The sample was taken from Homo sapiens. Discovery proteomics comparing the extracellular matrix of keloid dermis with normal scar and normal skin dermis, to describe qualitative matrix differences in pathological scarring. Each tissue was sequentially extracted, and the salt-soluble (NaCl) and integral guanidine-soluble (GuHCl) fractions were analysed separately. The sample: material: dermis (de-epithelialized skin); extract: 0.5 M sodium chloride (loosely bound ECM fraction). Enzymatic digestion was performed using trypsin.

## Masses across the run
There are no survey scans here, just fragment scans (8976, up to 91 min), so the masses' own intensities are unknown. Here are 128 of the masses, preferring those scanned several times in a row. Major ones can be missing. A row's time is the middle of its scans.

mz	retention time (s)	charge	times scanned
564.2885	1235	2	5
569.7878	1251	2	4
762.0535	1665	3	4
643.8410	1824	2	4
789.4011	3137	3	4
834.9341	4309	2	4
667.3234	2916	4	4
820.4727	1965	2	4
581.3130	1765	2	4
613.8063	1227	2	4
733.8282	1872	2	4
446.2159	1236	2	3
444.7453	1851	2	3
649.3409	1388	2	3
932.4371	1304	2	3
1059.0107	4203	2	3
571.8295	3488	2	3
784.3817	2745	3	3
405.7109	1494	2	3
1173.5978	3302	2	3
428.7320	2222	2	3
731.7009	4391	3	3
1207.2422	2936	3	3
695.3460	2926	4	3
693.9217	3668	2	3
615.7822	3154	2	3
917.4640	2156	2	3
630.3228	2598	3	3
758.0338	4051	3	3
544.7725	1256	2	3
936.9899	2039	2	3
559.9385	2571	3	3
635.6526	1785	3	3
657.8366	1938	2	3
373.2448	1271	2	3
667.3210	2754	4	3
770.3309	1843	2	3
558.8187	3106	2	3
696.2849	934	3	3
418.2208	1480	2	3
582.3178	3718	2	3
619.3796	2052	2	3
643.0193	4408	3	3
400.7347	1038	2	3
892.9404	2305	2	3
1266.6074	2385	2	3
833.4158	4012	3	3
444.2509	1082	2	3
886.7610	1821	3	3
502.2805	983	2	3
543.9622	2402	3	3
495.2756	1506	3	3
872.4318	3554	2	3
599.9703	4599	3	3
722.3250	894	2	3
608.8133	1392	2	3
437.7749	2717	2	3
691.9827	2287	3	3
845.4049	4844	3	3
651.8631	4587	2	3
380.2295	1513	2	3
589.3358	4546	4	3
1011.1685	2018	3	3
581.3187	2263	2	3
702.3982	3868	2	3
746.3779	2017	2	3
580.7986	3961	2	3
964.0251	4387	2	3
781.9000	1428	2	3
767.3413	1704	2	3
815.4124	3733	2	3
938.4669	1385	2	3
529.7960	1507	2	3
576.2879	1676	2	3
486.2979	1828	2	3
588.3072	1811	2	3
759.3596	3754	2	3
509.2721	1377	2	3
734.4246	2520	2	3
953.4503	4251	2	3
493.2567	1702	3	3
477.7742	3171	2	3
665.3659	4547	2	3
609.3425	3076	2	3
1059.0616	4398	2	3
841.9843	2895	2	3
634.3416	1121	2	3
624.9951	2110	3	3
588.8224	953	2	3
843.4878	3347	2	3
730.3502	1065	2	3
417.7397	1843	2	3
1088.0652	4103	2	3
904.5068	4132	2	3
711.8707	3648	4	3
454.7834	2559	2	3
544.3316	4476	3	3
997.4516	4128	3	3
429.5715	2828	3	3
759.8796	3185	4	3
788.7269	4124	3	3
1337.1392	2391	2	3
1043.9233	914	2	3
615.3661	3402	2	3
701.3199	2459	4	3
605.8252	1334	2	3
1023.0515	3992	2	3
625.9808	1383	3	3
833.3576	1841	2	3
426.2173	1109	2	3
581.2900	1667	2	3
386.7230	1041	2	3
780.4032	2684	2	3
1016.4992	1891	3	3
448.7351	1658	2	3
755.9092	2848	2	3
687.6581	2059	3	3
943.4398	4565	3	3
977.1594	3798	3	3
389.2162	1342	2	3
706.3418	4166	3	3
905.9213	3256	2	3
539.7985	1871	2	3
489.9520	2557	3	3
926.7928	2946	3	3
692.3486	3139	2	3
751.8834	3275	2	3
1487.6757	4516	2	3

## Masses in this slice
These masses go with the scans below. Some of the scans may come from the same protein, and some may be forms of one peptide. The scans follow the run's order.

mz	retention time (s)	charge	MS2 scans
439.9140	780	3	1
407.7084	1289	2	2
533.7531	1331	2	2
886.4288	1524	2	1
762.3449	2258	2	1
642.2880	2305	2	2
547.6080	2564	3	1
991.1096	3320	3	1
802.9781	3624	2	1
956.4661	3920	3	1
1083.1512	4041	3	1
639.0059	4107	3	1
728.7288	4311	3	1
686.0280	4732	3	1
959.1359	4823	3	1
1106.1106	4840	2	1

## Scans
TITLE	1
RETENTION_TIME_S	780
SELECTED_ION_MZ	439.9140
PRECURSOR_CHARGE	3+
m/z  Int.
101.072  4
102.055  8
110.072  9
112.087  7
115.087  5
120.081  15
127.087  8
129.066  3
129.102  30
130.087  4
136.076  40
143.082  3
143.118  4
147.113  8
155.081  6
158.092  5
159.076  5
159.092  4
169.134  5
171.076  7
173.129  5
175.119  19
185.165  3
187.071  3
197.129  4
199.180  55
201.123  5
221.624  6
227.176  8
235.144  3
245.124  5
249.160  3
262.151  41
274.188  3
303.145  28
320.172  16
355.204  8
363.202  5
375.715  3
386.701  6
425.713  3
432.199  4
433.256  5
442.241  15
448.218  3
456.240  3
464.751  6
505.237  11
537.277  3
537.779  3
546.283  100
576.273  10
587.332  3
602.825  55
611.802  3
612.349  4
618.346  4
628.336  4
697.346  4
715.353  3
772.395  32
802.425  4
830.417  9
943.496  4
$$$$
Peaks accounted for:
ion	m/z
y1	175.119
y2	262.151
y4	448.218
y5	505.237
y6	576.273
y8	772.395
y8²⁺	386.701
y9²⁺	464.751
y10²⁺	546.283
y11²⁺	602.825
b2	227.176
y1-NH3	158.092
y2-NH3	245.124
y9-NH3²⁺	456.240
y10-H2O²⁺	537.277
a2	199.180
internal AG-CO	101.072
internal AG	129.066
internal GE-CO	159.076
internal PV-CO	169.134
internal GE	187.071
internal PV	197.129
internal YR	320.172
internal IYR	433.256
immonium E	102.055
immonium R-NH3	112.087
immonium Y	136.076
y10-H2O²⁺ 13C	537.779
Proposed peptides:
  IIYRPVAGGESR - firm

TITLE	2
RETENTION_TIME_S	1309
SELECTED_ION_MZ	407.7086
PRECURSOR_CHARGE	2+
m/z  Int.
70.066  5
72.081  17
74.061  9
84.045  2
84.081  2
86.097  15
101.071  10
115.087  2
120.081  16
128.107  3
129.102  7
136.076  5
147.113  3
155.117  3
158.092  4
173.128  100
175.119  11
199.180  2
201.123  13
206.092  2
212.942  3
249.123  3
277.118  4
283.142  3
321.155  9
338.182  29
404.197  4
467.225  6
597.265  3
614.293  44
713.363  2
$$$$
Peaks accounted for: no assignments
Proposed peptides: no reliable match

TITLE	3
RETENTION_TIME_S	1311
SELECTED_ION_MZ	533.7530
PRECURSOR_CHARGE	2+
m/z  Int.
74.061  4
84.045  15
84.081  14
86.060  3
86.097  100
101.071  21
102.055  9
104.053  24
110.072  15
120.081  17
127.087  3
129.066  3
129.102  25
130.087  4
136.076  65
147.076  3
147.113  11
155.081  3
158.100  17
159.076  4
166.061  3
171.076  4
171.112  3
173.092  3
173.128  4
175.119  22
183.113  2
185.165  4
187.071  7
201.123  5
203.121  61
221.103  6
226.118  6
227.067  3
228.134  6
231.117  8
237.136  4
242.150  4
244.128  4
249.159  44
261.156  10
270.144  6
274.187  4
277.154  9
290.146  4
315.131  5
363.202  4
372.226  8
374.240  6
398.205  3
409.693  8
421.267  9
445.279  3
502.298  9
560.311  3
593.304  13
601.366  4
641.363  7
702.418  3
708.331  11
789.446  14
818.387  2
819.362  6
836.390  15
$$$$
Peaks accounted for:
ion	m/z
y1	175.119
y2	274.187
y5	593.304
y6	708.331
y7	836.390
b2	231.117
y7-H2O	818.387
y7-NH3	819.362
y7-H2O²⁺	409.693
a2	203.121
immonium Q-NH3	84.045
immonium Q	101.071
immonium M	104.053
immonium F	120.081
Proposed peptides:
  MVQDGDFVR - firm

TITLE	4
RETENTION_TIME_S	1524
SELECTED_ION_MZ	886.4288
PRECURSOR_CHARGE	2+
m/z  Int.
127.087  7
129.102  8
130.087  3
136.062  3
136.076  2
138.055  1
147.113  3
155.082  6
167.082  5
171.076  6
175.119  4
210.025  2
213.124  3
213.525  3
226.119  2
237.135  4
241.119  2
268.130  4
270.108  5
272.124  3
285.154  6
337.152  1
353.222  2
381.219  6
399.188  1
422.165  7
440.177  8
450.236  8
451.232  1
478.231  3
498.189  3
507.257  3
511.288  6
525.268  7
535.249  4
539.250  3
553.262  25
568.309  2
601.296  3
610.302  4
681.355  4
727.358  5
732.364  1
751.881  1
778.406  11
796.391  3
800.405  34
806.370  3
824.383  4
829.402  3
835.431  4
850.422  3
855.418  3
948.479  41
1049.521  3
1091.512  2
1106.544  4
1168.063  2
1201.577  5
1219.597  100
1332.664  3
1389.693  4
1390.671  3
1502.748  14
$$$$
Peaks accounted for:
ion	m/z
y1	147.113
y5	511.288
y6	568.309
y7	681.355
y8	778.406
y9	835.431
y10	948.479
y11	1049.521
y11²⁺	525.268
y12	1106.544
y13	1219.597
y13²⁺	610.302
y15	1389.693
y16	1502.748
y16²⁺	751.881
y17²⁺	800.405
b3	270.108
b5	440.177
b6	553.262
b9	824.383
y1-H2O	129.102
y1-NH3	130.087
y13-H2O	1201.577
y13-H2O²⁺	601.296
b5-H2O	422.165
b6-H2O	535.249
b9-H2O	806.370
internal GP-CO	127.087
internal GP	155.082
internal P(+15.99)G	171.076
internal GPP(+15.99)	268.130
internal P(+15.99)GT	272.124
internal PP(+15.99)GPP(+15.99)	478.231
internal P(+15.99)GTP(+15.99)GP	539.250
Proposed peptides:
  DGPP(+15.99)GLP(+15.99)GTP(+15.99)GPP(+15.99)GPP(+15.99)GPK - fair
  DGPP(+15.99)GLP(+15.99)GTP(+15.99)GPP(+15.99)GP(+15.99)PGPK - speculative
The doubt is over which residue is modified.

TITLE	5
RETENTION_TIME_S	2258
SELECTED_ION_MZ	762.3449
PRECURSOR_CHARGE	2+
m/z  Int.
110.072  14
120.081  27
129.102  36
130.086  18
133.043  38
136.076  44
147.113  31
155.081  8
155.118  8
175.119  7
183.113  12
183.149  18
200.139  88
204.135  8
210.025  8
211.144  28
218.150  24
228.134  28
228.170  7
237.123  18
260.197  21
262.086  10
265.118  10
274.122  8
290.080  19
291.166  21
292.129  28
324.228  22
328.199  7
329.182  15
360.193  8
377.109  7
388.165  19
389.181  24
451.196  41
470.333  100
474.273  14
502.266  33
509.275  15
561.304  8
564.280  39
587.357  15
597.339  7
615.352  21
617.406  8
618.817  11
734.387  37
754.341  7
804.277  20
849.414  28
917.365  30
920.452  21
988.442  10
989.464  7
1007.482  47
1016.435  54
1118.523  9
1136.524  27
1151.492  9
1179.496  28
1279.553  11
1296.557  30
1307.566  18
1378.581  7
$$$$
Peaks accounted for:
ion	m/z
y1	147.113
y2	204.135
y3	291.166
y4	451.196
y5	564.280
y7	734.387
y8	849.414
y9	920.452
y10	1007.482
y11	1136.524
y12	1296.557
b2	228.134
b3	388.165
y1-H2O	129.102
y1-NH3	130.086
y10-H2O	989.464
y11-H2O	1118.523
a2	200.139
immonium C(cam)	133.043
Proposed peptides:
  NLC(+57.02)ESADGILC(+57.02)SGK - firm

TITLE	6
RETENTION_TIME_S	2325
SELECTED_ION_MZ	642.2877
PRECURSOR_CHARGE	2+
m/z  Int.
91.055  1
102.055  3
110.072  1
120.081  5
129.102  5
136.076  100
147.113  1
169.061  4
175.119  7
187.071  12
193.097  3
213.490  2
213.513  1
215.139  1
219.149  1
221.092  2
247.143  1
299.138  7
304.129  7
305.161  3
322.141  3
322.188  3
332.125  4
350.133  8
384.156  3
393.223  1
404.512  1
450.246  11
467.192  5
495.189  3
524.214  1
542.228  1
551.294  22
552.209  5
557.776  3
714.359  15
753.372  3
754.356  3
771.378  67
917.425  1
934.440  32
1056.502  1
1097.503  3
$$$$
Peaks accounted for:
ion	m/z
y1	175.119
y2	322.188
y3	393.223
y4	450.246
y5	551.294
y6	714.359
y7	771.378
y8	934.440
y9	1097.503
b2	187.071
b3	350.133
y2-NH3	305.161
y7-H2O	753.372
y7-NH3	754.356
b2-H2O	169.061
b3-H2O	332.125
b4-H2O	495.189
b5-H2O	552.209
a1	102.055
a3	322.141
internal GY-CO	193.097
internal GY	221.092
internal GYY	384.156
immonium F	120.081
immonium Y	136.076
Proposed peptides:
  EGYYGYTGAFR - firm

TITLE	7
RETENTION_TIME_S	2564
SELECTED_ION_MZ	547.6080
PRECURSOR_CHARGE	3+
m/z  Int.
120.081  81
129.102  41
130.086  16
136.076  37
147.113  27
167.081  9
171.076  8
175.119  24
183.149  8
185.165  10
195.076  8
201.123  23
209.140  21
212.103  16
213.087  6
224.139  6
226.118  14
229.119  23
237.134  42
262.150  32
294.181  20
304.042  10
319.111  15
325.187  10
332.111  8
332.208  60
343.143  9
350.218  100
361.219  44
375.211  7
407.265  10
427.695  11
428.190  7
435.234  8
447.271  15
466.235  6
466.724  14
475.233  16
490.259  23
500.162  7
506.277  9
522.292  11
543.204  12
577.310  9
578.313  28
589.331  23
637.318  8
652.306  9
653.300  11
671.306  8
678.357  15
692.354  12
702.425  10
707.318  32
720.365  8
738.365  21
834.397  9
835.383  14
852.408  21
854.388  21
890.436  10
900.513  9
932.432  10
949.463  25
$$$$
Peaks accounted for:
ion	m/z
y1	147.113
y2	294.181
y3	407.265
y4	522.292
y5	637.318
y6	738.365
y7	852.408
y8	949.463
y8²⁺	475.233
b2	237.134
b3	350.218
b4	447.271
b4²⁺	224.139
b5	578.313
b6	692.354
y1-H2O	129.102
y1-NH3	130.086
y7-H2O	834.397
y7-NH3	835.383
y8-NH3	932.432
y8-NH3²⁺	466.724
b3-H2O	332.208
a2	209.140
internal DL-CO	201.123
internal NP	212.103
internal DL	229.119
internal TDD	332.111
internal PMN	343.143
internal PNTDD	543.204
immonium F	120.081
Proposed peptides:
  HVIPMNPNTDDLFK - firm

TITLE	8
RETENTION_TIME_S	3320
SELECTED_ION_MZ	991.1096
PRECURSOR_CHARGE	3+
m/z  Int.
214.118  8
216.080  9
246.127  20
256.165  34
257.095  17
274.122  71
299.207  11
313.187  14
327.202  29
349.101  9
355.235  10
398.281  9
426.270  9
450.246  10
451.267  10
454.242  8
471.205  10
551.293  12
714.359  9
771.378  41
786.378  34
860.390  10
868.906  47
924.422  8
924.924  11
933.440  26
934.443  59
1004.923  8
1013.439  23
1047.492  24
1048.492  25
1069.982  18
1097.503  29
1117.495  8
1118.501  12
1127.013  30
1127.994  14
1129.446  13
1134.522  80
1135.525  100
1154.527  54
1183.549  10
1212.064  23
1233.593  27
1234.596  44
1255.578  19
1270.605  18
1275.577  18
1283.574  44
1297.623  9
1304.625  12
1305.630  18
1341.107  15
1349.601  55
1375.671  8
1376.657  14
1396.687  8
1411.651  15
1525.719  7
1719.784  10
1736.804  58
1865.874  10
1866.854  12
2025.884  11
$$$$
Against scan 6, this peptide measures about 1687.75 Da heavier. Recurring here: that scan's y4, y5, y6, y7, y8 and y9.
Peaks accounted for:
ion	m/z
y4	450.246
y5	551.293
y6	714.359
y7	771.378
y8	934.443
y9	1097.503
y10	1154.527
y11	1283.574
y12	1411.651
y13	1525.719
y15	1736.804
y15²⁺	868.906
y16	1865.874
y16²⁺	933.440
y17	2025.884
y17²⁺	1013.439
y18²⁺	1069.982
y19²⁺	1127.013
y20²⁺	1183.549
y21²⁺	1212.064
y22²⁺	1255.578
y24²⁺	1349.601
b2	274.122
y15-NH3	1719.784
y15-NH3²⁺	860.390
y16-H2O²⁺	924.422
y16-NH3²⁺	924.924
y17-NH3²⁺	1004.923
y19-NH3²⁺	1118.501
y23-NH3²⁺	1275.577
y24-NH3²⁺	1341.107
a2	246.127
internal C(+57.02)MG	349.101
internal PNNK	454.242
Proposed peptides:
  LC(+57.02)MGSGLNLC(+57.02)EPNNKEGYYGYTGAFR - firm

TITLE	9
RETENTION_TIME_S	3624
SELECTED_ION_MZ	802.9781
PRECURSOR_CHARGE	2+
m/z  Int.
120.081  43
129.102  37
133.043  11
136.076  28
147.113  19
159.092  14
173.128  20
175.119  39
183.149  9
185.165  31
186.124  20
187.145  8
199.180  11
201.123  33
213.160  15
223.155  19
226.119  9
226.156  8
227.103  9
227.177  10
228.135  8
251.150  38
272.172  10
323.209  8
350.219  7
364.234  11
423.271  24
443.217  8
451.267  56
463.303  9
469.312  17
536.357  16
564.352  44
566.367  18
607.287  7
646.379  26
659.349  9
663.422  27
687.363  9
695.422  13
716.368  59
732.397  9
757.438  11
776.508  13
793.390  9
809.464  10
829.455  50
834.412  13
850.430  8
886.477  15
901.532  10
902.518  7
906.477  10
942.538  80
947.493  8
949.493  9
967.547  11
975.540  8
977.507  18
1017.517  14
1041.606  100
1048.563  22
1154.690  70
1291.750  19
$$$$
Peaks accounted for:
ion	m/z
y1	175.119
y5	659.349
y6	716.368
y7	829.455
y8	942.538
y9	1041.606
y10	1154.690
y11	1291.750
y11²⁺	646.379
b2	201.123
b4	451.267
b5	564.352
b6	663.422
b7	776.508
a2	173.128
a4	423.271
a5	536.357
internal LV-CO	185.165
internal LL-CO	199.180
internal LV	213.160
internal LH-CO	223.155
internal LL	227.177
internal LH	251.150
internal HLV	350.219
internal LLH	364.234
internal LHLV	463.303
Proposed peptides:
  SLLHLVLLGNQIER - firm

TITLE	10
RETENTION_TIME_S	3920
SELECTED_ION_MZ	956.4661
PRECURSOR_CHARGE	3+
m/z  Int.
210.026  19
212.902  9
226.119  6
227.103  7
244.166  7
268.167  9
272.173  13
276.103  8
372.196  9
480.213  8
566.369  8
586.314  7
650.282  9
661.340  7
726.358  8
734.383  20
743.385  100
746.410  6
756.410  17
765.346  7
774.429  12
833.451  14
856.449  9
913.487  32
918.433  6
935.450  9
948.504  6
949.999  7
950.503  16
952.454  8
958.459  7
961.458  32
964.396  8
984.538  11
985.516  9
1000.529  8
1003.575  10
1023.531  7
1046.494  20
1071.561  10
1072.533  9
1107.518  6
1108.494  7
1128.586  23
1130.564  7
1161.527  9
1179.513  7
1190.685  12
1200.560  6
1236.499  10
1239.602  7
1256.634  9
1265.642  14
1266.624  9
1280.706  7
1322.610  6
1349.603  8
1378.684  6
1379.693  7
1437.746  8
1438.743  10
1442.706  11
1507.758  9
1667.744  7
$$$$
Peaks accounted for: no assignments
Proposed peptides: unassigned

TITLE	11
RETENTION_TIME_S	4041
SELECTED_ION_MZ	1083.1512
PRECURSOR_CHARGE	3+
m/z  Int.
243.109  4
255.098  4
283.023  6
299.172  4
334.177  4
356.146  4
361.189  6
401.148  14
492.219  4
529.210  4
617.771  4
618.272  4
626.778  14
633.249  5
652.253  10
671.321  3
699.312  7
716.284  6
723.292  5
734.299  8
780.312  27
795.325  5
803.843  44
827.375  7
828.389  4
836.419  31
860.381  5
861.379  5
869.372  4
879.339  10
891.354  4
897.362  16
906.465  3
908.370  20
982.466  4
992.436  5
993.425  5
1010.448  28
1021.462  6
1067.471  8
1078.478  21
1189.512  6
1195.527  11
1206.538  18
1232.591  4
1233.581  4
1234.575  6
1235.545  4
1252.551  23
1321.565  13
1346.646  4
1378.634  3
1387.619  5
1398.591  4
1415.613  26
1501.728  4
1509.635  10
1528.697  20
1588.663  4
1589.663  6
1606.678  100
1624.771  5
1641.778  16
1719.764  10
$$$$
Peaks accounted for:
ion	m/z
y3	361.189
y4	492.219
y5	652.253
y6	723.292
y7	780.312
y8	908.370
y9	1021.462
y10	1078.478
y11	1206.538
y12	1321.565
y14	1509.635
y15	1606.678
y15²⁺	803.843
y16	1719.764
y16²⁺	860.381
b22²⁺	1233.581
y8-NH3	891.354
y11-NH3	1189.512
y15-H2O	1588.663
y15-NH3	1589.663
y15-NH3²⁺	795.325
internal GQG	243.109
internal IGQ	299.172
internal YIG	334.177
internal PGMD	401.148
internal PGMDQ	529.210
Proposed peptides:
  N(+0.98)HTYNTYIGQGYIIPGMDQGLQGAC(+57.02)MGER as its M+2 isotope - tentative
  NHTYN(+0.98)TYIGQGYIIPGMDQGLQGAC(+57.02)MGER as its M+2 isotope - speculative
  NHTYNTYIGQ(+0.98)GYIIPGMDQGLQGAC(+57.02)MGER as its M+2 isotope - speculative

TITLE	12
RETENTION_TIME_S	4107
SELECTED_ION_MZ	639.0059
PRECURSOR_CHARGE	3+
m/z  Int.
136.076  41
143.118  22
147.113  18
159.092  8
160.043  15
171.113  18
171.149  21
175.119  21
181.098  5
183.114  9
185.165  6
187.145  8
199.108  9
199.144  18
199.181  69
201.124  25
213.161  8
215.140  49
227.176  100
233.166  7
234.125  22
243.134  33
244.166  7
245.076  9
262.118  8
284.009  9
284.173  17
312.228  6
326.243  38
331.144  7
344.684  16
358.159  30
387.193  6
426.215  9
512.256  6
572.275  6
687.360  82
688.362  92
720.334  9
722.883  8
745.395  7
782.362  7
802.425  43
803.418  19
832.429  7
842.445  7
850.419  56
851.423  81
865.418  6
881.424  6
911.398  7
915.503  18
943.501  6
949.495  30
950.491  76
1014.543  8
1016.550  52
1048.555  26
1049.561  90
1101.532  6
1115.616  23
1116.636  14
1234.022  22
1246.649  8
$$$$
Peaks accounted for:
ion	m/z
y1	147.113
y2	284.173
y6	745.395
y7	802.425
y8	915.503
y9	1016.550
y10	1115.616
y11	1246.649
y13²⁺	722.883
b2	243.134
b3	358.159
b7-H2O	782.362
a2	215.140
Proposed peptides:
  IEDLPTMVTLGNSFLHK - firm
Further peaks fit a co-eluting peptide: LLVVYPWTQR (2+), giving y1 175.119, b2 227.176, b3 326.243, y5 687.360, y6 850.419, y8 1048.555

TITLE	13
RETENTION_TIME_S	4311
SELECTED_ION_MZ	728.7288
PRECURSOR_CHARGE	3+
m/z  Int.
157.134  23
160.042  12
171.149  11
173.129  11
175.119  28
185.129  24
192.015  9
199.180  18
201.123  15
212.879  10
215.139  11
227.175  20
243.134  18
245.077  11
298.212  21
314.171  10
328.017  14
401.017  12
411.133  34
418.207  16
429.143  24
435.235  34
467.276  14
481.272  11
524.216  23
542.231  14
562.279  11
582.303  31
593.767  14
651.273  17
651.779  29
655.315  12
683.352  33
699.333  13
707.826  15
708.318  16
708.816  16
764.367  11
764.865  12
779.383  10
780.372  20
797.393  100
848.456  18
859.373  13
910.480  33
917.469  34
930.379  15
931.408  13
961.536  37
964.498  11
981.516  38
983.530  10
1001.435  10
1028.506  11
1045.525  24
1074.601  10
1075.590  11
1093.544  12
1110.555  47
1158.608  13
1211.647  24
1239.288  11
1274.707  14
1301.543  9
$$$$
Peaks accounted for:
ion	m/z
y1	175.119
y3	435.235
y4	582.303
y5	683.352
y6	797.393
y7	910.480
y8	981.516
y9	1110.555
b7	848.456
b8	961.536
b8²⁺	481.272
b11	1274.707
y3-NH3	418.207
y6-H2O	779.383
y6-NH3	780.372
y8-NH3	964.498
internal AI-CO	157.134
internal AI	185.129
internal II-CO	199.180
internal IE-CO	215.139
internal II	227.175
internal IE	243.134
internal ED	245.077
internal IEA	314.171
Proposed peptides:
  KFTKVEDIIEAINTFPYR - firm

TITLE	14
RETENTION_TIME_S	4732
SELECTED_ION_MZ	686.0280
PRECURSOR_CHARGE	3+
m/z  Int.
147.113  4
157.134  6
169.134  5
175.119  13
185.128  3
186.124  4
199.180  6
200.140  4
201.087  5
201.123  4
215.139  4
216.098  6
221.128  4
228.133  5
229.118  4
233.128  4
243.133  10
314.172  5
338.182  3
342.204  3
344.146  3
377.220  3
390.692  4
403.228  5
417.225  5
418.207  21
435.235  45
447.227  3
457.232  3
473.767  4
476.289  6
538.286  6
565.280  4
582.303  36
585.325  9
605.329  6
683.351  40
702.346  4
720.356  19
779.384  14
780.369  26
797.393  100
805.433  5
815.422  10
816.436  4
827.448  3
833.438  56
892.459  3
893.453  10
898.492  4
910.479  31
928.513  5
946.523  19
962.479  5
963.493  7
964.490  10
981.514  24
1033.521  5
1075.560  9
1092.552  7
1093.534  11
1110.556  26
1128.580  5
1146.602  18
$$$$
Compared with scan 13, this peptide measures about 128.10 Da lighter. Shared peaks include scan 13's y1, y3, y4, y5, y6, y7, y8 and y9. Moved by the same mass, divided by the ion's charge: that scan's b7 to 720.356 (b6 here), b8 to 833.438 (b7 here), b8²⁺ to 417.225 (b7²⁺ here), b11 to 1146.602 (b10 here).
Peaks accounted for:
ion	m/z
y1	175.119
y2	338.182
y3	435.235
y4	582.303
y5	683.351
y6	797.393
y7	910.479
y8	981.514
y9	1110.556
b3	377.220
b4	476.289
b5	605.329
b6	720.356
b7	833.438
b7²⁺	417.225
b8	946.523
b8²⁺	473.767
b9	1075.560
b9²⁺	538.286
b10	1146.602
y3-NH3	418.207
y4-NH3	565.280
y6-H2O	779.384
y6-NH3	780.369
y7-H2O	892.459
y7-NH3	893.453
y7-NH3²⁺	447.227
y8-NH3	964.490
y9-H2O	1092.552
y9-NH3	1093.534
b6-H2O	702.346
b7-H2O	815.422
b8-H2O	928.513
a2	221.128
internal AI-CO	157.134
internal AI	185.128
internal IN-CO	200.140
internal EA	201.087
internal VE-CO	201.123
internal IE-CO	215.139
internal NT	216.098
internal IN	228.133
internal VE	229.118
internal IE	243.133
internal IEA	314.172
internal DII	342.204
internal VED	344.146
internal VEDI	457.232
Proposed peptides:
  FTKVEDIIEAINTFPYR - firm

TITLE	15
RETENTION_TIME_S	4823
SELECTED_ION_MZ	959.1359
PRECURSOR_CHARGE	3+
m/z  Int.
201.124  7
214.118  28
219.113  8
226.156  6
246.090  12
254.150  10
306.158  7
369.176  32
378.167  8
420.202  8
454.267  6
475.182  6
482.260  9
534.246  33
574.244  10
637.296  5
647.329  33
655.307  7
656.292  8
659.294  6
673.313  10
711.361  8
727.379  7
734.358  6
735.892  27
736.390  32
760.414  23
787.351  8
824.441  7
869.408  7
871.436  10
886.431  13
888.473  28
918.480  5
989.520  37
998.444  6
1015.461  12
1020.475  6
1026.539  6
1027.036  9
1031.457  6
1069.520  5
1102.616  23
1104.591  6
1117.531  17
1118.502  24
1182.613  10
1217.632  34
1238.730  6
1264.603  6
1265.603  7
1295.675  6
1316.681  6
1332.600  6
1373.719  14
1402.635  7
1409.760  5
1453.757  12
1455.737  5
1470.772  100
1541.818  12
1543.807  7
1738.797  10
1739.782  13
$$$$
Peaks accounted for: no assignments
Proposed peptides: unknown

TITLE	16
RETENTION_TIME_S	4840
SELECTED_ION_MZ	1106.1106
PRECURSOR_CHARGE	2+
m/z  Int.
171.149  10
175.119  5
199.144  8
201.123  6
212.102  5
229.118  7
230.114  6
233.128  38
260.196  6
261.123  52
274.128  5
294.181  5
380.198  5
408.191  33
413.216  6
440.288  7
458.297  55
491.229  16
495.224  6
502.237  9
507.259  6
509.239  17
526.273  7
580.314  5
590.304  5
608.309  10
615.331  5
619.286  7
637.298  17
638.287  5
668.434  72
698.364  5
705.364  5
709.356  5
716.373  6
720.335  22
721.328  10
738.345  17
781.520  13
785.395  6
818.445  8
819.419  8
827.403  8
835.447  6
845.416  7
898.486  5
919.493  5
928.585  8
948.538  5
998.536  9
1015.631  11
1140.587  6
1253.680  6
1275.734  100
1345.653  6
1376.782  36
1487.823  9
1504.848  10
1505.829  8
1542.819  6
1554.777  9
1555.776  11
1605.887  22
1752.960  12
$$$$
Peaks accounted for:
ion	m/z
y2	260.196
y4	458.297
y6	668.434
y7	781.520
y8	928.585
y11	1275.734
y12	1376.782
y13	1504.848
y14	1605.887
y15	1752.960
b2	199.144
y4-H2O	440.288
y13-NH3	1487.823
a2	171.149
internal TQ-H2O	212.102
internal TQ	230.114
internal PY-CO	233.128
internal PY	261.123
internal PYF	408.191
internal PYSF	495.224
internal VPYF	507.259
internal PYFT	509.239
internal PYSFL	608.309
internal PYFTQ	637.298
internal PYSFLP	705.364
internal PYFTQT	738.345
Proposed peptides:
  VVPYFTQTPYSFLPLPTIK - firm

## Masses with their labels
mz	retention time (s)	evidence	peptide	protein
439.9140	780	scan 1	IIYRPVAGGESR	COL12A1
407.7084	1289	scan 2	no label	-
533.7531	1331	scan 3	MVQDGDFVR	FKBP10
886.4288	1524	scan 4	DGPP(+15.99)GLP(+15.99)GTP(+15.99)GPP(+15.99)GPP(+15.99)GPK (uncertain)	COL7A1, if the peptide is right
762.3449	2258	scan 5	NLC(+57.02)ESADGILC(+57.02)SGK	ITGBL1
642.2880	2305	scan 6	EGYYGYTGAFR	TF
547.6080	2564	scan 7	HVIPMNPNTDDLFK	PLS3
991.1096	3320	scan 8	LC(+57.02)MGSGLNLC(+57.02)EPNNKEGYYGYTGAFR	TF
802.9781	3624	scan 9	SLLHLVLLGNQIER	ECM2
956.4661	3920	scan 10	no label	-
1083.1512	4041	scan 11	N(+0.98)HTYNTYIGQGYIIPGMDQGLQGAC(+57.02)MGER as its M+2 isotope (uncertain)	FKBP10
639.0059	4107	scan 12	IEDLPTMVTLGNSFLHK	VWF
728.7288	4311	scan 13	KFTKVEDIIEAINTFPYR	COL12A1
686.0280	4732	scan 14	FTKVEDIIEAINTFPYR	COL12A1
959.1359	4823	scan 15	no label	-
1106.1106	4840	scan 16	VVPYFTQTPYSFLPLPTIK	HSPG2

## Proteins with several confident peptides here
- Scans 1, 13 and 14: 3 peptides of Collagen alpha-1(XII) chain (COL12A1, Q99715). These scans cover residues 496-513 and 755-766 of its 3063 residues.
- Scans 3 and 11: 2 peptides of Peptidyl-prolyl cis-trans isomerase FKBP10 (FKBP10, Q96AY3). These scans cover residues 170-178 and 310-338 of its 582 residues.
- Scans 6 and 8: 2 peptides of Serotransferrin (TF, P02787). These scans cover residues 516-541 of its 698 residues.